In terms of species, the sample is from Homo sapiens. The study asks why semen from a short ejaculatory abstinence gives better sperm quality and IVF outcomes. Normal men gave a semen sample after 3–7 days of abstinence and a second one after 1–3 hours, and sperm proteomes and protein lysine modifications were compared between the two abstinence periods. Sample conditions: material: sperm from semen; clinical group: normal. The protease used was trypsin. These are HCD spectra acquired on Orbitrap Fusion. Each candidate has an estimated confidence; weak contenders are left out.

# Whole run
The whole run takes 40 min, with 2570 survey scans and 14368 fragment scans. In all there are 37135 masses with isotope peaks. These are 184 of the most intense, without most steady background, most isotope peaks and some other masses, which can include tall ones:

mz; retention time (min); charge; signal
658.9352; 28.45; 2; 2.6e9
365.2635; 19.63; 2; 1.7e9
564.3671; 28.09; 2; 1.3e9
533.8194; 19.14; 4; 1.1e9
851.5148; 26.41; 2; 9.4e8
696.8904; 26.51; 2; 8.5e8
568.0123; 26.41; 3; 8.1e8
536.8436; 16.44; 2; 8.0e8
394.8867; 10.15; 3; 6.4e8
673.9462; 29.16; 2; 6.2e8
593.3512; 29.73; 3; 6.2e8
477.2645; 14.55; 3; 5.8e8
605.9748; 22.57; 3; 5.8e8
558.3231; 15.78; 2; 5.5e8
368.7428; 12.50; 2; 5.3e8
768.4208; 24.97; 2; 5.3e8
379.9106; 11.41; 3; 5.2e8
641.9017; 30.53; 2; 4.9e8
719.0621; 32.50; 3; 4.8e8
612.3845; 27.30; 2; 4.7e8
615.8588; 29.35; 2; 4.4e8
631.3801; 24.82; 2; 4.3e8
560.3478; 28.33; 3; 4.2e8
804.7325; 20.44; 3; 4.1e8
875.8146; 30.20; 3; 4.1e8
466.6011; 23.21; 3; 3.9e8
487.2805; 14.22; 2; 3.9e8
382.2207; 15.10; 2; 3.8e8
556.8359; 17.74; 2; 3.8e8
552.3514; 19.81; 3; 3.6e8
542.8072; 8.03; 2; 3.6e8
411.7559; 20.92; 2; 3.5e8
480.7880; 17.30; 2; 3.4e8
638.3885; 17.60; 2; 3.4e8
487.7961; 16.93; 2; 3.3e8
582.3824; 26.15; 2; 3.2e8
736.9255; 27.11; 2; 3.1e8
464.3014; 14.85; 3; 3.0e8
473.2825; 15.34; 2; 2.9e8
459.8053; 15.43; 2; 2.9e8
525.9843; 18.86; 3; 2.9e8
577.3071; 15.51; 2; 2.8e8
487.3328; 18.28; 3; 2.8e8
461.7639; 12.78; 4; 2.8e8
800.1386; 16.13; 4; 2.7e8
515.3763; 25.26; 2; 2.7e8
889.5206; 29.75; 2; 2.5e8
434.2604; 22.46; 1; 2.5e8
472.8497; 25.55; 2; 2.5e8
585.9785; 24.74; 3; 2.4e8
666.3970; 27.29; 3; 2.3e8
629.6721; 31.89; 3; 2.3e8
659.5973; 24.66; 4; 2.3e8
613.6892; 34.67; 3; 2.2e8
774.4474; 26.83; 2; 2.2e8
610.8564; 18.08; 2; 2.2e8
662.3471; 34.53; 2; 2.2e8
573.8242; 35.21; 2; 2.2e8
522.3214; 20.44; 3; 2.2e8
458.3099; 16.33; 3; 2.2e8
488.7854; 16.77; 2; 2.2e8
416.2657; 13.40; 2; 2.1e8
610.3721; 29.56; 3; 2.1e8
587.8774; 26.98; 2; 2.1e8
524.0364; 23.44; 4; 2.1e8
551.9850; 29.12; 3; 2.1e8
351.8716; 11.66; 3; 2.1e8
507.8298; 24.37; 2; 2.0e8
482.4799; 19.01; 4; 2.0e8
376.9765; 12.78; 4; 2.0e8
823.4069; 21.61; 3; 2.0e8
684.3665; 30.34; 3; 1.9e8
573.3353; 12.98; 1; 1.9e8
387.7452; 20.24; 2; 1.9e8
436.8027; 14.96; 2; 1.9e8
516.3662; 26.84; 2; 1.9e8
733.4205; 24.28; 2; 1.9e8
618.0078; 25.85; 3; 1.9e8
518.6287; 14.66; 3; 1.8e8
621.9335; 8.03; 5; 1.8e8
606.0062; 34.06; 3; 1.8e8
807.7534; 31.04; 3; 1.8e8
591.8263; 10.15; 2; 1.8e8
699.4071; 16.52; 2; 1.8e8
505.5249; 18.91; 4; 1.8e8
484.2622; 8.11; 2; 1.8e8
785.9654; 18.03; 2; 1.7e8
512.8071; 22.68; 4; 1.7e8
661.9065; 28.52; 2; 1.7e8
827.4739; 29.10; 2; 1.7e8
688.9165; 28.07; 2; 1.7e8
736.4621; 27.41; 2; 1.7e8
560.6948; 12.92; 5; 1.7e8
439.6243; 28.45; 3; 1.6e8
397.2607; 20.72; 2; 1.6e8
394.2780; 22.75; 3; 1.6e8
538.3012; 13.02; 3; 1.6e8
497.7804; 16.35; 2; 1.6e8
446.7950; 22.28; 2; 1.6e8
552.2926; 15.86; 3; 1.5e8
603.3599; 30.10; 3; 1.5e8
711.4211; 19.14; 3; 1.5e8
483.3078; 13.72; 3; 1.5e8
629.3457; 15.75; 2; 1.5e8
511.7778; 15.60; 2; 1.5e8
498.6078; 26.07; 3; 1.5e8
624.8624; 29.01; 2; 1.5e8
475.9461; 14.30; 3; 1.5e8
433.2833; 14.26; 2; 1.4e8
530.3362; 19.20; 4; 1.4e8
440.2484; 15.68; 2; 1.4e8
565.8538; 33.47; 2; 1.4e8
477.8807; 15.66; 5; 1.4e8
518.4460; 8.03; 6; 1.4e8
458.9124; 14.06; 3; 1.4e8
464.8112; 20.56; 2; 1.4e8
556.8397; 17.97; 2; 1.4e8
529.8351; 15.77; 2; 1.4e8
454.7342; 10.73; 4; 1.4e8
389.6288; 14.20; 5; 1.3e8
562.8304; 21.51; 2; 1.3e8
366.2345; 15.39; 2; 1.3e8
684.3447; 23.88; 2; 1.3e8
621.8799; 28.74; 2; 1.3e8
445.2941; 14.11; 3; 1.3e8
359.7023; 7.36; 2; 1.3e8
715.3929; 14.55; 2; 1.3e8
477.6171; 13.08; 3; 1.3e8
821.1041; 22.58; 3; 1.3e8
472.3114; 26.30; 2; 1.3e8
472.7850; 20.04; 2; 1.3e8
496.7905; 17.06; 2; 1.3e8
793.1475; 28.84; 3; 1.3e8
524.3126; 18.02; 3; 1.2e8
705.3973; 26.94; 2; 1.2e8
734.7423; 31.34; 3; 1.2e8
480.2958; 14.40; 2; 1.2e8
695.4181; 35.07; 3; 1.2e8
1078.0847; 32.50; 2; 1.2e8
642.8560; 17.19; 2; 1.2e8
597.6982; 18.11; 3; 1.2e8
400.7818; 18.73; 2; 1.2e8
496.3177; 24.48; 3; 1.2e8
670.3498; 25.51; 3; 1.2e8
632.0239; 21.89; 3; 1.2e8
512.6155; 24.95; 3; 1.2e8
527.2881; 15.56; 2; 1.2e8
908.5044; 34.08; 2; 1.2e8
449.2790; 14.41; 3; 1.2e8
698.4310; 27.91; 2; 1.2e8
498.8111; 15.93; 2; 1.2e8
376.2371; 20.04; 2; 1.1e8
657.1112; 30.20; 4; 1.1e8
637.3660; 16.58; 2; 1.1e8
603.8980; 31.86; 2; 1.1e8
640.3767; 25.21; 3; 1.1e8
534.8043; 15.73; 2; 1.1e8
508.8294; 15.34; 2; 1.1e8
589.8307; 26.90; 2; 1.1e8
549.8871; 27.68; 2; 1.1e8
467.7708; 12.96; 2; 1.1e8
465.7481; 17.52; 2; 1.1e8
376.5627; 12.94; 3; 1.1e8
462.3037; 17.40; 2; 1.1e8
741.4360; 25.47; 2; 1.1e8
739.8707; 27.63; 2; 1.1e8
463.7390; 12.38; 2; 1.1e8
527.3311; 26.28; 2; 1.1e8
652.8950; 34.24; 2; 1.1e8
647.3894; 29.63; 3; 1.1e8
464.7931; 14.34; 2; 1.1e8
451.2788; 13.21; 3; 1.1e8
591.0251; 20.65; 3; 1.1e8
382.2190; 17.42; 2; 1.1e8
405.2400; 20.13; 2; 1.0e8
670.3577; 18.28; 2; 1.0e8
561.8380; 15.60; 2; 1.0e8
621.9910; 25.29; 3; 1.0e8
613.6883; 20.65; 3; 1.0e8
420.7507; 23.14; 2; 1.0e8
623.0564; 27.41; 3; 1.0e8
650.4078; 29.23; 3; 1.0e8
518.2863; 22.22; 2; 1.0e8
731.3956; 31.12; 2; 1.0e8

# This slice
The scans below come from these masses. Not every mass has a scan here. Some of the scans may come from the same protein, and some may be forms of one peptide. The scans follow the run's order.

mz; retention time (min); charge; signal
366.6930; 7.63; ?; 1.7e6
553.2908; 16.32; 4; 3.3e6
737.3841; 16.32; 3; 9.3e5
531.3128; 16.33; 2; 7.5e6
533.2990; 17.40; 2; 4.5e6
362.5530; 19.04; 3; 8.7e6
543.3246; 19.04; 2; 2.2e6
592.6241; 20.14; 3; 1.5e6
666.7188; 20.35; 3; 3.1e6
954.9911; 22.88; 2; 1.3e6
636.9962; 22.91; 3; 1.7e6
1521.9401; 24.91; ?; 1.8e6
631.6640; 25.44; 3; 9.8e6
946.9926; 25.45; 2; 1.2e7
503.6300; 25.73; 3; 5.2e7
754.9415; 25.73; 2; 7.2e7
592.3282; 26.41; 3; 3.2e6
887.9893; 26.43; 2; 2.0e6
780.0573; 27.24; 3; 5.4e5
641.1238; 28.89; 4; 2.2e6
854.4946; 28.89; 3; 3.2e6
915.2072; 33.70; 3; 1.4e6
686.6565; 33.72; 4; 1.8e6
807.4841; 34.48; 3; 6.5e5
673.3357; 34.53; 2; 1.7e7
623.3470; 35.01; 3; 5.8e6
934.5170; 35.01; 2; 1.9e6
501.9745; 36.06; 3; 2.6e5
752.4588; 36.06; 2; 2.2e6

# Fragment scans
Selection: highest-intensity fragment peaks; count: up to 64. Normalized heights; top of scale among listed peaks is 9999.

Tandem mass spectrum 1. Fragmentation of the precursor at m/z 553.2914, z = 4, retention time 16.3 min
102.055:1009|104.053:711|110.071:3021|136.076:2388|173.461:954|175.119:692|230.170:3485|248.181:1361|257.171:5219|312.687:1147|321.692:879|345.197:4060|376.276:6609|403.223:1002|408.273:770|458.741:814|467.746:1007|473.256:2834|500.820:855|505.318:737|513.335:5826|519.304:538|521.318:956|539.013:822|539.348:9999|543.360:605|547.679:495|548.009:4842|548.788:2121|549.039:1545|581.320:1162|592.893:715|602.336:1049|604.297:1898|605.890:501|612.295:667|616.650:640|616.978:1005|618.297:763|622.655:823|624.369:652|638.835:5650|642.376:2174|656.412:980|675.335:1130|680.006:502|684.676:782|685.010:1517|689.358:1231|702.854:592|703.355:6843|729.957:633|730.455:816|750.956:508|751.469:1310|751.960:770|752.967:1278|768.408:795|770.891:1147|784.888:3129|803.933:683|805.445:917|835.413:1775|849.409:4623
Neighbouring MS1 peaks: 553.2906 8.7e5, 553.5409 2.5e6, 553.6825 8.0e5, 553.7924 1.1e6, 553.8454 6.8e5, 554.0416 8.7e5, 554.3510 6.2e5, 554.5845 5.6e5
Candidate: (tmt)-N(deam)QMAEK(tmt)DEYEHK(tmt), probability 0.99
From: Heat shock-related 70 kDa protein 2 (HSPA2, P54652)
Annotated peaks: {"376.276": "y1", "513.335": "y2", "257.171": "y2++", "642.376": "y3", "321.692": "y3++", "805.445": "y4", "403.223": "y4++", "467.746": "y5++", "768.408": "y8++", "803.933": "y9++", "622.655": "y11+++", "345.197": "b1", "473.256": "b2", "604.297": "b3", "675.335": "b4", "581.320": "b6++", "638.835": "b7++", "703.355": "b8++", "784.888": "b9++", "849.409": "b10++", "612.295": "b11+++", "624.369": "y3-H2O", "312.687": "y3-H2O++", "458.741": "y5-H2O++", "548.788": "p-H2O++++", "549.039": "p-NH3++++", "602.336": "EK(tmt)D internal", "102.055": "imm. E", "104.053": "imm. M", "110.071": "imm. H", "136.076": "imm. Y", "230.170": "cleaved tag"}

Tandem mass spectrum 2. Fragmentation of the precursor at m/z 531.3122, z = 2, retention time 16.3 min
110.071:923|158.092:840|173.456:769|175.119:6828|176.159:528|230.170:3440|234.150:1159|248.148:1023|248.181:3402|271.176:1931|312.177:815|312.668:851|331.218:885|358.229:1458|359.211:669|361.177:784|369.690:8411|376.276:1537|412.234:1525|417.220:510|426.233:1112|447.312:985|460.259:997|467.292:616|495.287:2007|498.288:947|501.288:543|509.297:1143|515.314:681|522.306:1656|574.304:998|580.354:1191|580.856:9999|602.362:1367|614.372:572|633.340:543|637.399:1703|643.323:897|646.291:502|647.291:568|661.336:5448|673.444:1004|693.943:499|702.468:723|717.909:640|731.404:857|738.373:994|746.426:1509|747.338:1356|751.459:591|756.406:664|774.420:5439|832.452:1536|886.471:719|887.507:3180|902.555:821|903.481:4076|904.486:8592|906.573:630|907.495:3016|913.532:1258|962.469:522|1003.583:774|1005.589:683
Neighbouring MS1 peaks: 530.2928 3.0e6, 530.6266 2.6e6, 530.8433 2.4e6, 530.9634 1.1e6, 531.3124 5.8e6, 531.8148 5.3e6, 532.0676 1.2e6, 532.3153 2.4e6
Candidate: (tmt)-TENSILR, probability 0.99
From: CTP synthase 2 (CTPS2, Q9NRF8)
Annotated peaks: {"175.119": "y1", "602.362": "y5", "731.404": "y6", "331.218": "b1", "460.259": "b2", "574.304": "b3", "661.336": "b4", "774.420": "b5", "887.507": "b6", "158.092": "y1-NH3", "271.176": "y2-NH3", "643.323": "b4-H2O", "756.406": "b5-H2O", "633.340": "a4", "746.426": "a5", "522.306": "p-H2O++", "230.170": "cleaved tag"}

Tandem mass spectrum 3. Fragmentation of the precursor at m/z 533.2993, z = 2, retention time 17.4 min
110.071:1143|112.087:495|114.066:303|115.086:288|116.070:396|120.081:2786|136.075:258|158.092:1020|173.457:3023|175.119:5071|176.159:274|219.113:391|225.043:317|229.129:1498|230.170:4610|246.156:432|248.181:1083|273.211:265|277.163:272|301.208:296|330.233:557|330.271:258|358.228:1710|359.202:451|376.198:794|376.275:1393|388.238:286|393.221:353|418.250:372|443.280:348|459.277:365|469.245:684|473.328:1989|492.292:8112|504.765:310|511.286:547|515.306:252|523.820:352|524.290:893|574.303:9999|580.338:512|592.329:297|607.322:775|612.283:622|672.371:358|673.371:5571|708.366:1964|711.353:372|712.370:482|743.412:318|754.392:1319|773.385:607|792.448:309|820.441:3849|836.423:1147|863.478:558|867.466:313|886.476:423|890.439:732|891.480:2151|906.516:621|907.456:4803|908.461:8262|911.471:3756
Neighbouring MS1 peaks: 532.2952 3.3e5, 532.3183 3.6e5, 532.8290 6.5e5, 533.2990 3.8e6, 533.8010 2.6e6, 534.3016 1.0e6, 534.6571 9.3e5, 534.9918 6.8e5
Candidate: (tmt)-QTDVFAR, probability 0.99
From: Intermembrane lipid transfer protein VPS13C (VPS13C, Q709C8)
Annotated peaks: {"175.119": "y1", "246.156": "y2", "393.221": "y3", "492.292": "y4", "607.322": "y5", "708.366": "y6", "358.228": "b1", "459.277": "b2", "574.303": "b3", "673.371": "b4", "820.441": "b5", "891.480": "b6", "158.092": "y1-NH3", "229.129": "y2-NH3", "376.198": "y3-NH3", "330.233": "a1", "792.448": "a5", "863.478": "a6", "524.290": "p-H2O++", "219.113": "FA internal", "112.087": "imm. R-NH3", "120.081": "imm. F", "230.170": "cleaved tag"}

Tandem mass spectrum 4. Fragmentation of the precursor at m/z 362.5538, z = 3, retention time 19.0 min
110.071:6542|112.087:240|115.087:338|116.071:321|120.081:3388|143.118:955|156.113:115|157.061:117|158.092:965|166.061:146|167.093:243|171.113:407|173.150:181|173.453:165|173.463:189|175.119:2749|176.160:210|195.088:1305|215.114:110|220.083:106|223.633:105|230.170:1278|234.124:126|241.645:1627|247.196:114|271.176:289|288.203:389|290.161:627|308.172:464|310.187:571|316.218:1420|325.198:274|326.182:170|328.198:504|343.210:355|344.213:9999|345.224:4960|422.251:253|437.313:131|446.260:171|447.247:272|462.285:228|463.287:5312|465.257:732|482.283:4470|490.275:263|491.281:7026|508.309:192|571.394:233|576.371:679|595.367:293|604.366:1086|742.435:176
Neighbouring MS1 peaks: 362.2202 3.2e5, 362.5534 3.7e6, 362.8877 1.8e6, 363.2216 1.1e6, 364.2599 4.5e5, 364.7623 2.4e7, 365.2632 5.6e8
Candidate: (tmt)-NFIHGLR, probability 0.99
From: Carboxypeptidase Z (CPZ, Q66K79)
Annotated peaks: {"175.119": "y1", "288.203": "y2", "345.224": "y3", "482.283": "y4", "241.645": "y4++", "595.367": "y5", "742.435": "y6", "344.213": "b1", "491.281": "b2", "604.366": "b3", "158.092": "y1-NH3", "271.176": "y2-NH3", "328.198": "y3-NH3", "465.257": "y4-NH3", "316.218": "a1", "463.287": "a2", "576.371": "a3", "143.118": "GL-CO internal", "167.093": "HG-CO internal", "171.113": "GL internal", "195.088": "HG internal", "308.172": "IHG internal", "110.071": "imm. H", "112.087": "imm. R-NH3", "120.081": "imm. F", "230.170": "cleaved tag"}

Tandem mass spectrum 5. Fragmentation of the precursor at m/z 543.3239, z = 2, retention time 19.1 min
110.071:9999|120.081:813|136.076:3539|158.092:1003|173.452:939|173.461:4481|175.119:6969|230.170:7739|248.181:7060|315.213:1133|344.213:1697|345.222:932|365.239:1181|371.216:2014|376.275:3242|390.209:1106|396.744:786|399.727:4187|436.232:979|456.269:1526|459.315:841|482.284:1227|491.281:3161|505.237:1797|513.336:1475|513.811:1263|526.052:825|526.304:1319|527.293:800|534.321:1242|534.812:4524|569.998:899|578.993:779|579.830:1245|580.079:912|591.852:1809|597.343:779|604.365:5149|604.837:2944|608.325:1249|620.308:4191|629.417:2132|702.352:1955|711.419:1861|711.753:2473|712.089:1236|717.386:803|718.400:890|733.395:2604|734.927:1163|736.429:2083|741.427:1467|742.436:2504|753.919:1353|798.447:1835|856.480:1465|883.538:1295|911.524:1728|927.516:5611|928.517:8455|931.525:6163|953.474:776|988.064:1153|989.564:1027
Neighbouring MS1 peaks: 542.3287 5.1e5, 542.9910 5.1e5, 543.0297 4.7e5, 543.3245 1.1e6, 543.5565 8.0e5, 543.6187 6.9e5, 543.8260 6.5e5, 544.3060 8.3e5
Same neutral mass as scan 4, at another charge and at about the same time. Shared peaks include that scan's b1, b2, b3, y1, y3, y4 and y6.
Candidate: (tmt)-NFIHGLR, probability 0.99
From: Carboxypeptidase Z (CPZ, Q66K79)
Annotated peaks: {"175.119": "y1", "345.222": "y3", "482.284": "y4", "742.436": "y6", "344.213": "b1", "491.281": "b2", "604.365": "b3", "741.427": "b4", "371.216": "b4++", "798.447": "b5", "399.727": "b5++", "911.524": "b6", "456.269": "b6++", "158.092": "y1-NH3", "883.538": "a6", "534.321": "p-H2O++", "534.812": "p-NH3++", "110.071": "imm. H", "120.081": "imm. F", "230.170": "cleaved tag"}

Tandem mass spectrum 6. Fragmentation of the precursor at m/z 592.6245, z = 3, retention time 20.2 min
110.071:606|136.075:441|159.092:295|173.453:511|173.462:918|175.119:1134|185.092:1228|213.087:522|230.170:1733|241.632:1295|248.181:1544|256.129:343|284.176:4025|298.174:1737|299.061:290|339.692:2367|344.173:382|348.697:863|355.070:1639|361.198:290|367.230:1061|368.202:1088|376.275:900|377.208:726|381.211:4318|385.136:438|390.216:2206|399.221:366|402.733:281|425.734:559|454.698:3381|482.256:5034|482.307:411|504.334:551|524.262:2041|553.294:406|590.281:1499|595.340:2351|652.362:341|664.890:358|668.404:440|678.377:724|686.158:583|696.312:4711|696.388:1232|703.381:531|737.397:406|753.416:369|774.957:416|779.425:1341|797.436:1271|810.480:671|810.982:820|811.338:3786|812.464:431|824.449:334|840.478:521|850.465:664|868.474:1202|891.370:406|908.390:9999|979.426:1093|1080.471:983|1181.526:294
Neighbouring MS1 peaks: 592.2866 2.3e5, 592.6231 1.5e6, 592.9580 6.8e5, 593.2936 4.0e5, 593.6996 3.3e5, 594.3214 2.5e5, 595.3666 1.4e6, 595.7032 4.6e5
Candidate: (tmt)-HDITTAPDGDYWR, probability 0.99
From: Carboxypeptidase Z (CPZ, Q66K79)
Annotated peaks: {"175.119": "y1", "361.198": "y2", "524.262": "y3", "696.312": "y5", "811.338": "y6", "908.390": "y7", "454.698": "y7++", "979.426": "y8", "1080.471": "y9", "1181.526": "y10", "367.230": "b1", "482.256": "b2", "241.632": "b2++", "595.340": "b3", "298.174": "b3++", "696.388": "b4", "348.697": "b4++", "797.436": "b5", "399.221": "b5++", "868.474": "b6", "344.173": "y2-NH3", "891.370": "y7-NH3", "678.377": "b4-H2O", "339.692": "b4-H2O++", "779.425": "b5-H2O", "390.216": "b5-H2O++", "850.465": "b6-H2O", "425.734": "b6-H2O++", "840.478": "a6", "185.092": "PD-CO internal", "213.087": "PD internal", "385.136": "PDGD internal", "110.071": "imm. H", "136.075": "imm. Y", "159.092": "imm. W", "230.170": "cleaved tag"}

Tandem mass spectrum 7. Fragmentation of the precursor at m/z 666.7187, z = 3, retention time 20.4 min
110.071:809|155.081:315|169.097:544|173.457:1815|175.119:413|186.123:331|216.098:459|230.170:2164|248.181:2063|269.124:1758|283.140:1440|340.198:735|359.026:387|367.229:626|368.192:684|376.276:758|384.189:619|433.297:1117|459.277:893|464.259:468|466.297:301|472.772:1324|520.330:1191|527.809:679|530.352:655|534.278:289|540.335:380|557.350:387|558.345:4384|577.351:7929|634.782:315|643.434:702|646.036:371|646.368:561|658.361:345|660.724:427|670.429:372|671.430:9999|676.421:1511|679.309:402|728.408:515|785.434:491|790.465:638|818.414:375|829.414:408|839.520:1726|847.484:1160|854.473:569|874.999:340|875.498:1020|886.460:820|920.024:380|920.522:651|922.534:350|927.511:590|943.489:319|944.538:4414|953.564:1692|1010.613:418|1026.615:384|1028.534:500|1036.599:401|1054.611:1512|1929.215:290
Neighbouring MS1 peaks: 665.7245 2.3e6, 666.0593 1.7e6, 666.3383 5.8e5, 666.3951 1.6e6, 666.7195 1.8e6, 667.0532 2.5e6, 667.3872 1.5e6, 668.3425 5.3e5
Candidate: (tmt)-GATVLPANTPGNVGSGK(tmt), probability 0.99
From: Oxysterol-binding protein 1 (OSBP, P22059)
Annotated peaks: {"376.276": "y1", "433.297": "y2", "520.330": "y3", "577.351": "y4", "676.421": "y5", "790.465": "y6", "847.484": "y7", "944.538": "y8", "472.772": "y8++", "459.277": "b3", "558.345": "b4", "671.430": "b5", "839.520": "b7", "953.564": "b8", "1054.611": "b9", "927.511": "y8-NH3", "464.259": "y8-NH3++", "540.335": "b4-H2O", "1036.599": "b9-H2O", "530.352": "a4", "643.434": "a5", "1026.615": "a9", "155.081": "PG internal", "169.097": "PA internal", "216.098": "NT internal", "269.124": "PGN internal", "283.140": "PAN internal", "368.192": "PGNV internal", "384.189": "PANT internal", "230.170": "cleaved tag"}

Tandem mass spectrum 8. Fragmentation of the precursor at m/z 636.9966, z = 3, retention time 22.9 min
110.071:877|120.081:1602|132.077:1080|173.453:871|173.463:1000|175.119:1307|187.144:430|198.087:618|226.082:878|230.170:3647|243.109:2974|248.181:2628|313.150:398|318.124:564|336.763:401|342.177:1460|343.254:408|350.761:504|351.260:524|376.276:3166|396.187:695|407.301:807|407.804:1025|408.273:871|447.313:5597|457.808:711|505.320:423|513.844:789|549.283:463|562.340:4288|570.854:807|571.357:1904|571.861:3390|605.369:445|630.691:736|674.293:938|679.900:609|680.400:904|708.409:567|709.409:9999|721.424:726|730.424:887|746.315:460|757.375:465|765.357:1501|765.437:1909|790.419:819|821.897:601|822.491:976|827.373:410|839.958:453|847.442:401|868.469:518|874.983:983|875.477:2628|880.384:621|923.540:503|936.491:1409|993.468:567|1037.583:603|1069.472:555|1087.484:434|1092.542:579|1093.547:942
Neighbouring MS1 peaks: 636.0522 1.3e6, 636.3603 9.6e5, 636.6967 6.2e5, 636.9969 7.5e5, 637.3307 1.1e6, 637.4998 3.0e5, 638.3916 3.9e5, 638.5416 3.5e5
Candidate: NQVAM(ox)NPTNTIFDAK(tmt), probability 0.99
From: Heat shock-related 70 kDa protein 2 (HSPA2, P54652)
Annotated peaks: {"376.276": "y1", "447.313": "y2", "562.340": "y3", "709.409": "y4", "822.491": "y5", "923.540": "y6", "1037.583": "y7", "243.109": "b2", "342.177": "b3", "674.293": "b6", "1087.484": "b10", "226.082": "b2-NH3", "396.187": "b4-NH3", "1069.472": "b10-H2O", "313.150": "NPT internal", "120.081": "imm. F", "230.170": "cleaved tag"}

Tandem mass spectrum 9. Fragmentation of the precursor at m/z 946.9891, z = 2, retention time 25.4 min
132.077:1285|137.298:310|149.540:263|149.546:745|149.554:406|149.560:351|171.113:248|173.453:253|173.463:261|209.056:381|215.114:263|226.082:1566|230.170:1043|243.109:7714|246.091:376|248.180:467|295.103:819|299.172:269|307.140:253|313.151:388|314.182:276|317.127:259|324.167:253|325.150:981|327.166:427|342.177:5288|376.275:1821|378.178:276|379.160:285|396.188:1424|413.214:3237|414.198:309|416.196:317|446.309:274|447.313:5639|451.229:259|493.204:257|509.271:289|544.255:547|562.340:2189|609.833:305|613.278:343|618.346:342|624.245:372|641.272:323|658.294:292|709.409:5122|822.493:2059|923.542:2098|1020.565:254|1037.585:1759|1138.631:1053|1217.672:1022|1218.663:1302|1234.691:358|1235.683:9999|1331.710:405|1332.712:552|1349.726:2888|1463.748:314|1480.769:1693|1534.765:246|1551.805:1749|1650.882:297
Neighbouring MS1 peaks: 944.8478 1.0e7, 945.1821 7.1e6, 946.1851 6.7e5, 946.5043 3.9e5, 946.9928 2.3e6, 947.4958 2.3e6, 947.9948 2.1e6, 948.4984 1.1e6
Against scan 8, the neutral mass is about 16.00 Da lighter. Recurring here: scan 8's b3, y1, y2, y3, y4, y5, y6 and y7. Shifted by that mass: that scan's b6 to 658.294.
Candidate: NQVAMNPTNTIFDAK(tmt), probability 0.99
From: Heat shock-related 70 kDa protein 2 (HSPA2, P54652)
Annotated peaks: {"376.275": "y1", "447.313": "y2", "562.340": "y3", "709.409": "y4", "822.493": "y5", "923.542": "y6", "1037.585": "y7", "1138.631": "y8", "1235.683": "y9", "618.346": "y9++", "1349.726": "y10", "1480.769": "y11", "1551.805": "y12", "1650.882": "y13", "243.109": "b2", "342.177": "b3", "413.214": "b4", "544.255": "b5", "658.294": "b6", "1020.565": "y7-NH3", "1217.672": "y9-H2O", "1218.663": "y9-NH3", "609.833": "y9-NH3++", "1331.710": "y10-H2O", "1463.748": "y11-NH3", "1534.765": "y12-NH3", "226.082": "b2-NH3", "324.167": "b3-H2O", "325.150": "b3-NH3", "396.188": "b4-NH3", "641.272": "b6-NH3", "215.114": "a2", "314.182": "a3", "171.113": "VA internal", "246.091": "MN internal", "299.172": "QVA internal", "313.151": "NPT internal", "317.127": "AMN internal", "414.198": "PTNT internal", "416.196": "VAMN internal", "230.170": "cleaved tag", "1332.712": "y10-H2O 13C"}

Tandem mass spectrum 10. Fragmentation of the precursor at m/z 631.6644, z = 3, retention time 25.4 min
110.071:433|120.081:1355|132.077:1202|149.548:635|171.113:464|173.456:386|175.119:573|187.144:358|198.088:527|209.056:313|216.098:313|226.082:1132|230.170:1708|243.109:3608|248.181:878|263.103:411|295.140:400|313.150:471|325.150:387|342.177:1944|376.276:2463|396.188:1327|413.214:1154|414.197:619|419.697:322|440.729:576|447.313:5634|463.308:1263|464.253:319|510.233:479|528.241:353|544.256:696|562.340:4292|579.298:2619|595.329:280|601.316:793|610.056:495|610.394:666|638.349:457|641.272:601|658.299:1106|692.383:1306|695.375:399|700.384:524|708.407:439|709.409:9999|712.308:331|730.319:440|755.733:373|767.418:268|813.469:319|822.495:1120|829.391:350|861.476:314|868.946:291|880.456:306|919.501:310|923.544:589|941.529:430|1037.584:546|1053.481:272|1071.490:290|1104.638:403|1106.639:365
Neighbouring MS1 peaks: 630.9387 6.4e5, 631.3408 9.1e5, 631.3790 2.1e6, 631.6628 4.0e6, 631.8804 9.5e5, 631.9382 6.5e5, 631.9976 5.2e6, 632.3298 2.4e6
The same neutral mass as scan 9, at another charge and at about the same time. The peaks in common include that scan's b6, y1, y2, y3, y4, y5, y6 and y7.
Candidate: NQVAMNPTNTIFDAK(tmt), probability 0.99
From: Heat shock-related 70 kDa protein 2 (HSPA2, P54652)
Annotated peaks: {"376.276": "y1", "447.313": "y2", "562.340": "y3", "709.409": "y4", "822.495": "y5", "923.544": "y6", "1037.584": "y7", "243.109": "b2", "342.177": "b3", "413.214": "b4", "544.256": "b5", "658.299": "b6", "1071.490": "b10", "692.383": "y4-NH3", "226.082": "b2-NH3", "325.150": "b3-NH3", "396.188": "b4-NH3", "641.272": "b6-NH3", "1053.481": "b10-H2O", "171.113": "VA internal", "198.088": "TN-H2O internal", "216.098": "TN internal", "263.103": "FD internal", "295.140": "NPT-H2O internal", "313.150": "NPT internal", "414.197": "PTNT internal", "120.081": "imm. F", "230.170": "cleaved tag"}

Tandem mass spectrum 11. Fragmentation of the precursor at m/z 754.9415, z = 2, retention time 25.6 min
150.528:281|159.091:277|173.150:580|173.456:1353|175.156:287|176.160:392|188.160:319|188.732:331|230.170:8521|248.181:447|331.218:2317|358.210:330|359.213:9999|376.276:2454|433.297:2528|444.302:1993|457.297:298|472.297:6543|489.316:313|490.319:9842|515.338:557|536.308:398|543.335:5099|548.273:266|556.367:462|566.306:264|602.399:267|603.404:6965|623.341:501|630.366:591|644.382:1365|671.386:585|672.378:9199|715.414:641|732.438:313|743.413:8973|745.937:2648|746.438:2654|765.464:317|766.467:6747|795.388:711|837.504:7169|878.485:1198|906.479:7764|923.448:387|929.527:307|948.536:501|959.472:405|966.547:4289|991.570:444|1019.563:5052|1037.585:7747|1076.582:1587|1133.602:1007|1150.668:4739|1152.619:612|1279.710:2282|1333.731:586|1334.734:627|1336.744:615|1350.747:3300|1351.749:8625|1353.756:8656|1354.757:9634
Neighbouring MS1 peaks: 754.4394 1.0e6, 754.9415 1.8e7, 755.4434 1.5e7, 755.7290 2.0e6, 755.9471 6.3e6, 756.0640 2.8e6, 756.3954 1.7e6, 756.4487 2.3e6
Candidate: (tmt)-EIAEAYLGGK(tmt), probability 0.99
From: Heat shock-related 70 kDa protein 2 (HSPA2, P54652)
Annotated peaks: {"376.276": "y1", "433.297": "y2", "490.319": "y3", "603.404": "y4", "766.467": "y5", "837.504": "y6", "966.547": "y7", "1037.585": "y8", "1150.668": "y9", "359.213": "b1", "472.297": "b2", "543.335": "b3", "672.378": "b4", "743.413": "b5", "906.479": "b6", "1019.563": "b7", "1076.582": "b8", "1133.602": "b9", "948.536": "y7-H2O", "331.218": "a1", "444.302": "a2", "515.338": "a3", "644.382": "a4", "878.485": "a6", "991.570": "a7", "745.937": "p-H2O++", "230.170": "cleaved tag", "746.438": "p-H2O++ 13C"}

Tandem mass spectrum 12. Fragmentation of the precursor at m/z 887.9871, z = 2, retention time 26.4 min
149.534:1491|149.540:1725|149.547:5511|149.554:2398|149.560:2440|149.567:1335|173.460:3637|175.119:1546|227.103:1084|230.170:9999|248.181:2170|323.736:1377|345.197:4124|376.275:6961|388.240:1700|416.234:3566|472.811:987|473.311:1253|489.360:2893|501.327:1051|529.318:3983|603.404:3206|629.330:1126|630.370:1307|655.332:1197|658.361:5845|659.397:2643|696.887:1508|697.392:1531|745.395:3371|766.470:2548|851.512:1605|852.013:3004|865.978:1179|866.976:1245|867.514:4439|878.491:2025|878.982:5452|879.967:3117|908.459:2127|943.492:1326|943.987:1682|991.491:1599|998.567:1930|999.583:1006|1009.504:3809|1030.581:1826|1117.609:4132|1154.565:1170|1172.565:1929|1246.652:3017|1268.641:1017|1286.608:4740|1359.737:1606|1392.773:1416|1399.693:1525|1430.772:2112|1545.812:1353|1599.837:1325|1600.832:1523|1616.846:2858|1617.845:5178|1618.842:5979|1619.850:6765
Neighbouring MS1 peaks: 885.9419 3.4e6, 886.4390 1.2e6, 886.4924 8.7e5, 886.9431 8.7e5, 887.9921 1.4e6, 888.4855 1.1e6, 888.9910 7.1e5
Candidate: (tmt)-N(deam)ALESYTYNIK(tmt), probability 0.99
From: Heat shock-related 70 kDa protein 2 (HSPA2, P54652)
Annotated peaks: {"376.275": "y1", "489.360": "y2", "603.404": "y3", "766.470": "y4", "867.514": "y5", "1030.581": "y6", "1117.609": "y7", "1246.652": "y8", "1359.737": "y9", "1430.772": "y10", "345.197": "b1", "416.234": "b2", "529.318": "b3", "658.361": "b4", "745.395": "b5", "908.459": "b6", "1009.504": "b7", "1172.565": "b8", "1286.608": "b9", "1399.693": "b10", "991.491": "b7-H2O", "1154.565": "b8-H2O", "388.240": "a2", "501.327": "a3", "630.370": "a4", "878.982": "p-H2O++", "230.170": "cleaved tag"}

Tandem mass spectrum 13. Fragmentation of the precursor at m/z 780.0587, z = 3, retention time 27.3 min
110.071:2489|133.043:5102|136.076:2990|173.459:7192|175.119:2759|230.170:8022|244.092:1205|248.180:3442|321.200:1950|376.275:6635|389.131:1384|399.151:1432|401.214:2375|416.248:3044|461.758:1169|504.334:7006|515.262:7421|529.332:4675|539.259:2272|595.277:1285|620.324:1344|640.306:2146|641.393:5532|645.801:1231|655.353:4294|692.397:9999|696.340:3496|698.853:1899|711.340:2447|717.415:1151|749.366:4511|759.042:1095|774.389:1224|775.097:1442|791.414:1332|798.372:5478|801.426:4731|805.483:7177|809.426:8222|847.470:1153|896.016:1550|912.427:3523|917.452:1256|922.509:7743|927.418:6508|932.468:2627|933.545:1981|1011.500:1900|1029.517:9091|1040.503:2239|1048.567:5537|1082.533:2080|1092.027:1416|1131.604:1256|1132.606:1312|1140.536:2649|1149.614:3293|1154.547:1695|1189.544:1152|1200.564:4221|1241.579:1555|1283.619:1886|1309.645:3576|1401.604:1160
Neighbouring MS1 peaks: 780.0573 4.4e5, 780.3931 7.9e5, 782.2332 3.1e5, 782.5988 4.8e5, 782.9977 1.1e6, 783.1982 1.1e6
Candidate: (tmt)-WLYIQDTC(cam)PMC(cam)HQK(tmt), probability 0.99
From: E3 ubiquitin-protein ligase RNF139 (RNF139, Q8WU17)
Annotated peaks: {"376.275": "y1", "504.334": "y2", "641.393": "y3", "321.200": "y3++", "801.426": "y4", "401.214": "y4++", "932.468": "y5", "1029.517": "y6", "515.262": "y6++", "1189.544": "y7", "595.277": "y7++", "645.801": "y8++", "416.248": "b1", "529.332": "b2", "692.397": "b3", "805.483": "b4", "933.545": "b5", "1048.567": "b6", "1149.614": "b7", "1309.645": "b8", "1131.604": "b7-H2O", "244.092": "QD internal", "389.131": "C(cam)PM internal", "110.071": "imm. H", "133.043": "imm. C(cam)", "136.076": "imm. Y", "230.170": "cleaved tag", "1132.606": "b7-H2O 13C"}

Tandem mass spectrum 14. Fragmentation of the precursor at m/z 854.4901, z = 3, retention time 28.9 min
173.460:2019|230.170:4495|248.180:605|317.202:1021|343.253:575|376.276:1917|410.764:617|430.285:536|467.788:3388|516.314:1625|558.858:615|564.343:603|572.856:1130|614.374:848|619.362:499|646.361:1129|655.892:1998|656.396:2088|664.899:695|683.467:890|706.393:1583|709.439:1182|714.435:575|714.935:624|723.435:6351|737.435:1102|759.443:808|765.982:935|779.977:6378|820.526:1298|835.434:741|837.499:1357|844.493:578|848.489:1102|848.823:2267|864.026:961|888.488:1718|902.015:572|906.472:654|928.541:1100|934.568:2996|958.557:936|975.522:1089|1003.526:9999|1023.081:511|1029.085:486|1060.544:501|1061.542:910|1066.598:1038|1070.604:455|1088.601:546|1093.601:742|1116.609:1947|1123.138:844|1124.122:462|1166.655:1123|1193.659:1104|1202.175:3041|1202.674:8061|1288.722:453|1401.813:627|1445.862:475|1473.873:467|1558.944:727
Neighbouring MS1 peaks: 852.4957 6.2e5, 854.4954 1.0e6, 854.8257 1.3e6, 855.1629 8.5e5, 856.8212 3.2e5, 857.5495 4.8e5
Candidate: (tmt)-SLSELESLK(tmt)LPAESNEK(tmt), probability 0.90
From: Oxysterol-binding protein 1 (OSBP, P22059)
Annotated peaks: {"376.276": "y1", "619.362": "y3", "706.393": "y4", "835.434": "y5", "906.472": "y6", "1003.526": "y7", "1116.609": "y8", "1473.873": "y9", "737.435": "y9++", "837.499": "y11++", "902.015": "y12++", "958.557": "y13++", "1023.081": "y14++", "1066.598": "y15++", "1123.138": "y16++", "317.202": "b1", "430.285": "b2", "646.361": "b4", "759.443": "b5", "888.488": "b6", "975.522": "b7", "1088.601": "b8", "1445.862": "b9", "723.435": "b9++", "1558.944": "b10", "779.977": "b10++", "864.026": "b12++", "928.541": "b13++", "1029.085": "b15++", "1093.601": "b16++", "1070.604": "b8-H2O", "714.435": "b9-H2O++", "848.489": "p-H2O+++", "848.823": "p-NH3+++", "230.170": "cleaved tag", "714.935": "b9-H2O++ 13C"}

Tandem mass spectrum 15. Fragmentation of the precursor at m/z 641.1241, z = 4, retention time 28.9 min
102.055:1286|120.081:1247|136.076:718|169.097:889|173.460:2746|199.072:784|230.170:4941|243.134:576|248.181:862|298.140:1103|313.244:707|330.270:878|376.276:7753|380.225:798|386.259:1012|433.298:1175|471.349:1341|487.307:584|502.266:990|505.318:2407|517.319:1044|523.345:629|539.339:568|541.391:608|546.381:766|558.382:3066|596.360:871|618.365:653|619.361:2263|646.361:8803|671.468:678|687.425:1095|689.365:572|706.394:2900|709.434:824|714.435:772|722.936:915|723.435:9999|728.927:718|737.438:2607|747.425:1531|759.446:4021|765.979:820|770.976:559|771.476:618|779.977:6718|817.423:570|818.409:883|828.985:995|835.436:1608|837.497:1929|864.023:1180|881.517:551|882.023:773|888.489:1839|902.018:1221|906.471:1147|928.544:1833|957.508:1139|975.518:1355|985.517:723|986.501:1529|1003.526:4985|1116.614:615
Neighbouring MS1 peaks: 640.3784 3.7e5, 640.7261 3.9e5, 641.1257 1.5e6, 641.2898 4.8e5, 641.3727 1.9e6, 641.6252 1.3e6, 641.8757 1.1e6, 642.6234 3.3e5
Same neutral mass as scan 14, at another charge and at about the same time. Recurring here: that scan's y4, y5, y6, y7, y8, y9++, y11++ and y12++.
Candidate: (tmt)-SLSELESLK(tmt)LPAESNEK(tmt), probability 0.99
From: Oxysterol-binding protein 1 (OSBP, P22059)
Annotated peaks: {"376.276": "y1", "505.318": "y2", "619.361": "y3", "706.394": "y4", "835.436": "y5", "906.471": "y6", "1003.526": "y7", "502.266": "y7++", "1116.614": "y8", "737.438": "y9++", "837.497": "y11++", "902.018": "y12++", "517.319": "b3", "646.361": "b4", "759.446": "b5", "888.489": "b6", "975.518": "b7", "723.435": "b9++", "779.977": "b10++", "864.023": "b12++", "928.544": "b13++", "487.307": "y2-H2O", "689.365": "y4-NH3", "817.423": "y5-H2O", "818.409": "y5-NH3", "985.517": "y7-H2O", "986.501": "y7-NH3", "728.927": "y9-NH3++", "828.985": "y11-NH3++", "957.508": "b7-H2O", "714.435": "b9-H2O++", "770.976": "b10-H2O++", "618.365": "a4", "169.097": "PA internal", "243.134": "EL internal", "298.140": "PAE internal", "471.349": "LK(tmt) internal", "558.382": "SLK(tmt) internal", "671.468": "SLK(tmt)L internal", "687.425": "ESLK(tmt) internal", "102.055": "imm. E", "230.170": "cleaved tag", "771.476": "b10-H2O++ 13C"}

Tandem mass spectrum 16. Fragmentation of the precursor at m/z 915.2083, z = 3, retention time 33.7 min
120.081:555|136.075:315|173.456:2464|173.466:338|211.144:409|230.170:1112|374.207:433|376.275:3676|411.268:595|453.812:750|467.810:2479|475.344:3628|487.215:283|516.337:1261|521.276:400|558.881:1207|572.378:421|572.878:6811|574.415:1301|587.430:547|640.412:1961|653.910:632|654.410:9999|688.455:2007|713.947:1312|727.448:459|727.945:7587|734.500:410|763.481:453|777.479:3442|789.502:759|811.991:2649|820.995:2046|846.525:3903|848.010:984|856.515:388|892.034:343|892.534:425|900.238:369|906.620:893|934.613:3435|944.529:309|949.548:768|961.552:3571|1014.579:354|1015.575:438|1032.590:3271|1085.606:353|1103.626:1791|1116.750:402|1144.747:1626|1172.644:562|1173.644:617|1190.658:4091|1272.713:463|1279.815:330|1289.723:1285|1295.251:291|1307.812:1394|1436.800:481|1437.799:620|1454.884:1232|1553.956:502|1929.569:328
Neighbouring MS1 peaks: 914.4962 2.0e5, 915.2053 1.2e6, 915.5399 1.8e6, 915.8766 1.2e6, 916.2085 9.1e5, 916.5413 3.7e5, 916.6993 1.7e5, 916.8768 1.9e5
Candidate: (tmt)-K(tmt)FSLPLYFVSAADGTNVVK(tmt), probability 0.99
From: Rab-like protein 2A (RABL2A, Q9UBK7) (or a close relative)
Annotated peaks: {"376.275": "y1", "475.344": "y2", "574.415": "y3", "688.455": "y4", "789.502": "y5", "846.525": "y6", "961.552": "y7", "1032.590": "y8", "1103.626": "y9", "1190.658": "y10", "1289.723": "y11", "1436.800": "y12", "587.430": "b1", "734.500": "b2", "411.268": "b3++", "934.613": "b4", "467.810": "b4++", "516.337": "b5++", "1144.747": "b6", "572.878": "b6++", "1307.812": "b7", "654.410": "b7++", "1454.884": "b8", "727.945": "b8++", "1553.956": "b9", "777.479": "b9++", "820.995": "b10++", "856.515": "b11++", "892.034": "b12++", "949.548": "b13++", "1085.606": "b16++", "944.529": "y7-NH3", "1014.579": "y8-H2O", "1172.644": "y10-H2O", "811.991": "b10-H2O++", "906.620": "a4", "1116.750": "a6", "1279.815": "a7", "211.144": "LP internal", "374.207": "PLY internal", "521.276": "PLYF internal", "120.081": "imm. F", "136.075": "imm. Y", "230.170": "cleaved tag", "892.534": "b12++ 13C", "1015.575": "y8-H2O 13C", "1173.644": "y10-H2O 13C", "1437.799": "y12 13C"}

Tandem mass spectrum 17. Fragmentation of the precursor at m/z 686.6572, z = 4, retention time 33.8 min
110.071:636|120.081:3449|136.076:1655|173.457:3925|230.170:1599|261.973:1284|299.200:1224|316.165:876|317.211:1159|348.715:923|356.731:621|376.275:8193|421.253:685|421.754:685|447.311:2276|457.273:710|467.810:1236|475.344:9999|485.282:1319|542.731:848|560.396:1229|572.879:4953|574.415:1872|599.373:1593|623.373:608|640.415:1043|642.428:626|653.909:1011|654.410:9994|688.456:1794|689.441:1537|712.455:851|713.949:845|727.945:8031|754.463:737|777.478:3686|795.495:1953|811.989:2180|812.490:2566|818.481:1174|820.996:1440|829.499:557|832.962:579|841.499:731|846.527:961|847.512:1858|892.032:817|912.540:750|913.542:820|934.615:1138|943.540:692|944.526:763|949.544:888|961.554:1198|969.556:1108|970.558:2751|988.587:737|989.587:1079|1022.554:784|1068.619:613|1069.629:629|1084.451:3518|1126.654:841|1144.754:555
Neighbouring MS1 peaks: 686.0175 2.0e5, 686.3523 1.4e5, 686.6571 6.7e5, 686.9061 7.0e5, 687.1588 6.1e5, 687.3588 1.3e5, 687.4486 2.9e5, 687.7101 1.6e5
The same neutral mass as scan 16, in a different charge state and at about the same time. Shared peaks include that scan's b12++, b13++, y1, y2, y3, y4, y6 and y7.
Candidate: (tmt)-K(tmt)FSLPLYFVSAADGTNVVK(tmt), probability 0.99
From: Rab-like protein 2A (RABL2A, Q9UBK7) (or a close relative)
Annotated peaks: {"376.275": "y1", "475.344": "y2", "574.415": "y3", "688.456": "y4", "846.527": "y6", "961.554": "y7", "934.615": "b4", "467.810": "b4++", "1144.754": "b6", "572.879": "b6++", "654.410": "b7++", "727.945": "b8++", "777.478": "b9++", "820.996": "b10++", "892.032": "b12++", "949.544": "b13++", "829.499": "y6-NH3", "943.540": "y7-H2O", "944.526": "y7-NH3", "811.989": "b10-H2O++", "812.490": "b10-NH3++", "847.512": "b11-H2O++", "120.081": "imm. F", "136.076": "imm. Y", "230.170": "cleaved tag"}
Likely co-fragmented peptide: (tmt)-VAGALAEAGVGLEEIAK(tmt), charge 3, m/z 686.08; its peaks: y2 447.311, y3 560.396, y4 689.441, b6 712.455, y5 818.481, b7 841.499, b8 912.540, b9 969.556, y7 988.587, b10 1068.619

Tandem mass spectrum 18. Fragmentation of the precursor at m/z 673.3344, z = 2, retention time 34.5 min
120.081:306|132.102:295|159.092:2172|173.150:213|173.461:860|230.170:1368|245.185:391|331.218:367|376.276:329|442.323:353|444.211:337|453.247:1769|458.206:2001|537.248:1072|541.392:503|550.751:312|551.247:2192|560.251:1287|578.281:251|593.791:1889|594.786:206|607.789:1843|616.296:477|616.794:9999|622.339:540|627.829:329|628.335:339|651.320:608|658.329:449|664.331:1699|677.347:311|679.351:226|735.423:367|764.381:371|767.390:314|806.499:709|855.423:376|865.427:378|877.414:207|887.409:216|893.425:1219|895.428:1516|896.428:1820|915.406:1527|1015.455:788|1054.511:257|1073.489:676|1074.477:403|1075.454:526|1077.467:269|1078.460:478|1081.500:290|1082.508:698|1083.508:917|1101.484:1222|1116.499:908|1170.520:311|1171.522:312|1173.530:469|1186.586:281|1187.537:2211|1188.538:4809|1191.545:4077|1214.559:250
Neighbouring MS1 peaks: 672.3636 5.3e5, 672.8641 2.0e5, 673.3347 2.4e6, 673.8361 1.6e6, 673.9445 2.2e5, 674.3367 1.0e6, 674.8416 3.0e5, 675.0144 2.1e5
Candidate: (tmt)-TC(cam)SVSEWII with a sodium ion in place of a proton (+21.982 Da); the site is not settled, probability 0.75 / another sequence or form, probability 0.25
From: Beta-microseminoprotein (MSMB, P08118), if the peptide is right
Annotated peaks: {"132.102": "y1", "245.185": "y2", "855.423": "y7", "1015.455": "y8", "331.218": "b1", "578.281": "b3", "677.347": "b4", "764.381": "b5", "915.406": "b6", "1101.484": "b7", "1214.559": "b8", "887.409": "a6", "1073.489": "a7", "664.331": "p-H2O++", "159.092": "imm. W", "230.170": "cleaved tag"}

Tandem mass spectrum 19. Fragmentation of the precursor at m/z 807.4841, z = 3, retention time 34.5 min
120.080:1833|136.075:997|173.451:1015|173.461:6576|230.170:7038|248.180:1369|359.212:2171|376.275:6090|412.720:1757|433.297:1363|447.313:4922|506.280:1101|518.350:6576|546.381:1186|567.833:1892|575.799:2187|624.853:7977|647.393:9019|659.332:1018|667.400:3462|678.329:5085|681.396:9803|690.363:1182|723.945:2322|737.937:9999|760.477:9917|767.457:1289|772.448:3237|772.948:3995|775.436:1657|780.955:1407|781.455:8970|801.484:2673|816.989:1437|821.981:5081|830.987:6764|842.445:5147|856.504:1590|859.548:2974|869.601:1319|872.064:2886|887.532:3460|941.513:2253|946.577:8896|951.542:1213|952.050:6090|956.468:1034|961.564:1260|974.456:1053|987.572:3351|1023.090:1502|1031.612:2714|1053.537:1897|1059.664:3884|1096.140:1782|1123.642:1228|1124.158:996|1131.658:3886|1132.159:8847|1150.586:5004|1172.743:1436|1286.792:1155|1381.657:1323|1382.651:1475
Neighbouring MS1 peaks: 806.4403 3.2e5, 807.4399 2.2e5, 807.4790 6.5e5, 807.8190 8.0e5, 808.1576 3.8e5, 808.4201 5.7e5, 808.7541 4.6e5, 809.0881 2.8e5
Candidate: (tmt)-EFGDK(tmt)VNLLSVLEAAK(tmt), probability 0.99
From: Peroxiredoxin-like 2A (PRXL2A, Q9BRX8)
Annotated peaks: {"376.275": "y1", "447.313": "y2", "518.350": "y3", "647.393": "y4", "760.477": "y5", "859.548": "y6", "946.577": "y7", "1059.664": "y8", "1172.743": "y9", "1286.792": "y10", "872.064": "y12++", "1031.612": "y15++", "359.212": "b1", "506.280": "b2", "678.329": "b4", "567.833": "b6++", "624.853": "b7++", "681.396": "b8++", "737.937": "b9++", "781.455": "b10++", "830.987": "b11++", "887.532": "b12++", "952.050": "b13++", "987.572": "b14++", "1023.090": "b15++", "772.448": "b10-H2O++", "772.948": "b10-NH3++", "821.981": "b11-H2O++", "801.484": "p-H2O+++", "120.080": "imm. F", "230.170": "cleaved tag"}
Likely co-fragmented peptide: (tmt)-VPADTEVVC(cam)APPTAYIDFAR, charge 3, m/z 807.75; its peaks: b6 842.445, b7 941.513, y9 1053.537, y10 1150.586, y12 1381.657

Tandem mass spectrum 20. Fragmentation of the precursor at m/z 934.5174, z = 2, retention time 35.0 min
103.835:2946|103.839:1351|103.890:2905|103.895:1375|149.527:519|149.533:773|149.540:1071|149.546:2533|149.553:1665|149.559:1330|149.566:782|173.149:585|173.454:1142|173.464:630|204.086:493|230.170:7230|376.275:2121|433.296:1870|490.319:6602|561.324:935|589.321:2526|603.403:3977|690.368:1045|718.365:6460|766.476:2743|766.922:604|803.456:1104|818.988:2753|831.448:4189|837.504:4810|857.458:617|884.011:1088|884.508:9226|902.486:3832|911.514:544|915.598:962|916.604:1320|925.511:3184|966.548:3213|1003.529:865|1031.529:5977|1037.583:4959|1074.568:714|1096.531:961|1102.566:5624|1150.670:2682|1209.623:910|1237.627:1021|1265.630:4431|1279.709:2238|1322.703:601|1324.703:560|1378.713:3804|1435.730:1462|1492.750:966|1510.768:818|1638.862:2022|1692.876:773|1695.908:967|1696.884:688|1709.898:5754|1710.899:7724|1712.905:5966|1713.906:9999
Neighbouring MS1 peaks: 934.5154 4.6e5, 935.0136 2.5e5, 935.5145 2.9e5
Compared with scan 11, the neutral mass is about 359.15 Da heavier. Recurring here: scan 11's y1, y2, y3, y4, y6, y7, y8 and y9. Moved by the same mass: scan 11's b1 to 718.365 (b3 here), b2 to 831.448 (b4 here), b3 to 902.486 (b5 here), b4 to 1031.529 (b6 here), b5 to 1102.566 (b7 here).
Candidate: (tmt)-MK(succ)EIAEAYLGGK(tmt), probability 0.90
From: Heat shock-related 70 kDa protein 2 (HSPA2, P54652)
Annotated peaks: {"376.275": "y1", "433.296": "y2", "490.319": "y3", "603.403": "y4", "837.504": "y6", "966.548": "y7", "1037.583": "y8", "1150.670": "y9", "1279.709": "y10", "589.321": "b2", "718.365": "b3", "831.448": "b4", "902.486": "b5", "1031.529": "b6", "1102.566": "b7", "1265.630": "b8", "1378.713": "b9", "1435.730": "b10", "1492.750": "b11", "561.324": "a2", "690.368": "a3", "803.456": "a4", "1003.529": "a6", "1074.568": "a7", "1237.627": "a8", "925.511": "p-H2O++", "230.170": "cleaved tag"}

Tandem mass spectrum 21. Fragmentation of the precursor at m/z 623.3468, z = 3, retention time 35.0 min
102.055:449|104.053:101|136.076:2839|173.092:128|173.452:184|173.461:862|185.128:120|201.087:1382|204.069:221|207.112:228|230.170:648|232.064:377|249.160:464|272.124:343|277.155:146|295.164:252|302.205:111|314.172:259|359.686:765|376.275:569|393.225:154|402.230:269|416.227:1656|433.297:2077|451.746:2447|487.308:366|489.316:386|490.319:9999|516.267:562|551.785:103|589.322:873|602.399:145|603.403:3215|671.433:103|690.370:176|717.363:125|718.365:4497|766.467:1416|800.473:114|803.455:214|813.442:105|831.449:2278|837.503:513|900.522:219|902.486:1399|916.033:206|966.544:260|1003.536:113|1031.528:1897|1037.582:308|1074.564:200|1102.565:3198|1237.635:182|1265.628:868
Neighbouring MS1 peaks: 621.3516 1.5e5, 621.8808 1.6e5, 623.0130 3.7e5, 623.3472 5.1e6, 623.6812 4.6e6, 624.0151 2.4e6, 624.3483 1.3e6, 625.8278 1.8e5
Same neutral mass as scan 20, in a different charge state and at about the same time. Shared peaks include scan 20's b8, y1, y2, y3, y4, y6, y7 and y8.
Candidate: (tmt)-MK(succ)EIAEAYLGGK(tmt), probability 0.90
From: Heat shock-related 70 kDa protein 2 (HSPA2, P54652)
Annotated peaks: {"376.275": "y1", "433.297": "y2", "490.319": "y3", "603.403": "y4", "302.205": "y4++", "766.467": "y5", "837.503": "y6", "966.544": "y7", "1037.582": "y8", "589.322": "b2", "295.164": "b2++", "718.365": "b3", "359.686": "b3++", "831.449": "b4", "416.227": "b4++", "902.486": "b5", "451.746": "b5++", "1031.528": "b6", "516.267": "b6++", "1102.565": "b7", "551.785": "b7++", "1265.628": "b8", "813.442": "b4-H2O", "690.370": "a3", "803.455": "a4", "1003.536": "a6", "1074.564": "a7", "1237.635": "a8", "173.092": "AE-CO internal", "185.128": "IA internal", "201.087": "AE internal", "249.160": "YL-CO internal", "272.124": "AEA internal", "277.155": "YL internal", "314.172": "EIA internal", "102.055": "imm. E", "104.053": "imm. M", "136.076": "imm. Y", "230.170": "cleaved tag"}

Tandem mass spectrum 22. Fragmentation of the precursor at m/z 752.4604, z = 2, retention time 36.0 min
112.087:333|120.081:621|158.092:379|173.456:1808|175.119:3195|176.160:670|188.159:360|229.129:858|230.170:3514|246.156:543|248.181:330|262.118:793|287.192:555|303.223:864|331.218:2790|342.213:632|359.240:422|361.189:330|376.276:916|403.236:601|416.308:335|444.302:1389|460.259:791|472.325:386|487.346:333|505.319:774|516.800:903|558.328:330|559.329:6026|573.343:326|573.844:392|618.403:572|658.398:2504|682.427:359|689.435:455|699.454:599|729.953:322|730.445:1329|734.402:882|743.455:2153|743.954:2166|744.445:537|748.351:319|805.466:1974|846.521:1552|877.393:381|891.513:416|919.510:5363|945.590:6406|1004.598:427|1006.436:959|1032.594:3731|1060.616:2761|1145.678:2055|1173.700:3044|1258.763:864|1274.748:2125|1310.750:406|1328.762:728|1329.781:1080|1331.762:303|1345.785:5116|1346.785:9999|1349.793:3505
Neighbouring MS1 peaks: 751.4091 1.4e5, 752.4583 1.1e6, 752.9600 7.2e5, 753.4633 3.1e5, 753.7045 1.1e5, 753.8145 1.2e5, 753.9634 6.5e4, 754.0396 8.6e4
Candidate: (tmt)-TLDVFNIILAR, probability 0.99
From: Intermembrane lipid transfer protein VPS13C (VPS13C, Q709C8)
Annotated peaks: {"175.119": "y1", "246.156": "y2", "359.240": "y3", "472.325": "y4", "699.454": "y6", "846.521": "y7", "945.590": "y8", "1060.616": "y9", "1173.700": "y10", "331.218": "b1", "444.302": "b2", "559.329": "b3", "658.398": "b4", "805.466": "b5", "919.510": "b6", "1032.594": "b7", "1145.678": "b8", "1258.763": "b9", "158.092": "y1-NH3", "229.129": "y2-NH3", "342.213": "y3-NH3", "682.427": "y6-NH3", "303.223": "a1", "416.308": "a2", "891.513": "a6", "1004.598": "a7", "743.455": "p-H2O++", "262.118": "FN internal", "361.189": "VFN internal", "112.087": "imm. R-NH3", "120.081": "imm. F", "230.170": "cleaved tag", "743.954": "p-H2O++ 13C"}

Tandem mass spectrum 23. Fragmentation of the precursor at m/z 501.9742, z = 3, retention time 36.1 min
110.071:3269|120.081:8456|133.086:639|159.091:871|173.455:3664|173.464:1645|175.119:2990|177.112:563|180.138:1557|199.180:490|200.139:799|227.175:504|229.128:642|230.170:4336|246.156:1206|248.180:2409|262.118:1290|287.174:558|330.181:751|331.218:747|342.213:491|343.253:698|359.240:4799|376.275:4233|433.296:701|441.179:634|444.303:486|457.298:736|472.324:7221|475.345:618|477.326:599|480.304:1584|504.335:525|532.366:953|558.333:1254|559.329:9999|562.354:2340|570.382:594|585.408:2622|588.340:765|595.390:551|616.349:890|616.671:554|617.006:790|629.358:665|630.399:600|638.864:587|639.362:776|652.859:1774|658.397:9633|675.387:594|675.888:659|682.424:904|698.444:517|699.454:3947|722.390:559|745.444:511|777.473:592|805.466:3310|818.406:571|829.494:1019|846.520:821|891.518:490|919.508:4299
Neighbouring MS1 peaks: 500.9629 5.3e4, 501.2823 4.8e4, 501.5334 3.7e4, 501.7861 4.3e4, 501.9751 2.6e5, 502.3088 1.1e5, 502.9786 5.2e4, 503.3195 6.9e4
Same neutral mass as scan 22, in a different charge state and at about the same time. Recurring here: scan 22's b5, b6, y1, y2, y3, y4, y6 and y7.
Candidate: (tmt)-TLDVFNIILAR, probability 0.99
From: Intermembrane lipid transfer protein VPS13C (VPS13C, Q709C8)
Annotated peaks: {"175.119": "y1", "246.156": "y2", "359.240": "y3", "472.324": "y4", "585.408": "y5", "699.454": "y6", "846.520": "y7", "331.218": "b1", "444.303": "b2", "559.329": "b3", "658.397": "b4", "805.466": "b5", "919.508": "b6", "229.128": "y2-NH3", "342.213": "y3-NH3", "682.424": "y6-NH3", "829.494": "y7-NH3", "630.399": "a4", "777.473": "a5", "891.518": "a6", "199.180": "II-CO internal", "227.175": "II internal", "262.118": "FN internal", "120.081": "imm. F", "230.170": "cleaved tag"}

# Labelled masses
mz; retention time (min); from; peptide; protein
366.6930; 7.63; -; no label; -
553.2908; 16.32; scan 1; (tmt)-N(deam)QMAEK(tmt)DEYEHK(tmt); HSPA2
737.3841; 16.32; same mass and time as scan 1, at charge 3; (tmt)-N(deam)QMAEK(tmt)DEYEHK(tmt); HSPA2
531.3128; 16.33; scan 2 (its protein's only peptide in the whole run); (tmt)-TENSILR; CTPS2 (rests on one peptide)
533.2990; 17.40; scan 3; (tmt)-QTDVFAR; VPS13C
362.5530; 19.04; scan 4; (tmt)-NFIHGLR; CPZ
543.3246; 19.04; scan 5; (tmt)-NFIHGLR; CPZ
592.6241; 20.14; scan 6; (tmt)-HDITTAPDGDYWR; CPZ
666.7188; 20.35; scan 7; (tmt)-GATVLPANTPGNVGSGK(tmt); OSBP
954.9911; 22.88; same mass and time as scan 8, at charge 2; NQVAM(ox)NPTNTIFDAK(tmt); HSPA2
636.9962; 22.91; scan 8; NQVAM(ox)NPTNTIFDAK(tmt); HSPA2
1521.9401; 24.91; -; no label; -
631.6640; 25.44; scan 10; NQVAMNPTNTIFDAK(tmt); HSPA2
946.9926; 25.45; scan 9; NQVAMNPTNTIFDAK(tmt); HSPA2
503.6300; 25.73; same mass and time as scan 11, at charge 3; (tmt)-EIAEAYLGGK(tmt); HSPA2
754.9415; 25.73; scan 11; (tmt)-EIAEAYLGGK(tmt); HSPA2
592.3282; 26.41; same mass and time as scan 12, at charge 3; (tmt)-N(deam)ALESYTYNIK(tmt); HSPA2
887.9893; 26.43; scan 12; (tmt)-N(deam)ALESYTYNIK(tmt); HSPA2
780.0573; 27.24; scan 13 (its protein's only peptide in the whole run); (tmt)-WLYIQDTC(cam)PMC(cam)HQK(tmt); RNF139 (rests on one peptide)
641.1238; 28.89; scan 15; (tmt)-SLSELESLK(tmt)LPAESNEK(tmt); OSBP
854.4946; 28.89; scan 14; (tmt)-SLSELESLK(tmt)LPAESNEK(tmt); OSBP
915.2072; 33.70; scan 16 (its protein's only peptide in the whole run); (tmt)-K(tmt)FSLPLYFVSAADGTNVVK(tmt); RABL2A (or a close relative) (rests on one peptide)
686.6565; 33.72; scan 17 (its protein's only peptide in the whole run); (tmt)-K(tmt)FSLPLYFVSAADGTNVVK(tmt); RABL2A (or a close relative) (rests on one peptide)
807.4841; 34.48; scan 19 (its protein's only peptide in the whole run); (tmt)-EFGDK(tmt)VNLLSVLEAAK(tmt); PRXL2A (rests on one peptide)
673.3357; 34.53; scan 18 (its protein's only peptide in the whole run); (tmt)-TC(cam)SVSEWII plus a sodium ion in place of a proton (+21.982 Da), site not determined (uncertain); MSMB, if the peptide is right (rests on one peptide)
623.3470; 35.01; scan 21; (tmt)-MK(succ)EIAEAYLGGK(tmt); HSPA2
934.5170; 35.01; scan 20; (tmt)-MK(succ)EIAEAYLGGK(tmt); HSPA2
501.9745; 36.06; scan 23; (tmt)-TLDVFNIILAR; VPS13C
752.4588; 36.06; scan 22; (tmt)-TLDVFNIILAR; VPS13C

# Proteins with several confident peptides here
- Scans 1, 8, 9, 10, 11, 12, 20 and 21: 5 peptides of Heat shock-related 70 kDa protein 2 (HSPA2, P54652). These scans cover residues 58-72, 128-139, 543-553 and 587-598 of its 639 residues.
- Scans 3, 22 and 23: 2 peptides of Intermembrane lipid transfer protein VPS13C (VPS13C, Q709C8). These scans cover residues 435-445 and 1637-1643 of its 3753 residues.
- Scans 4, 5 and 6: 2 peptides of Carboxypeptidase Z (CPZ, Q66K79). These scans cover residues 530-542 and 590-596 of its 652 residues.
- Scans 7, 14 and 15: 2 peptides of Oxysterol-binding protein 1 (OSBP, P22059). These scans cover residues 238-254 and 324-340 of its 807 residues.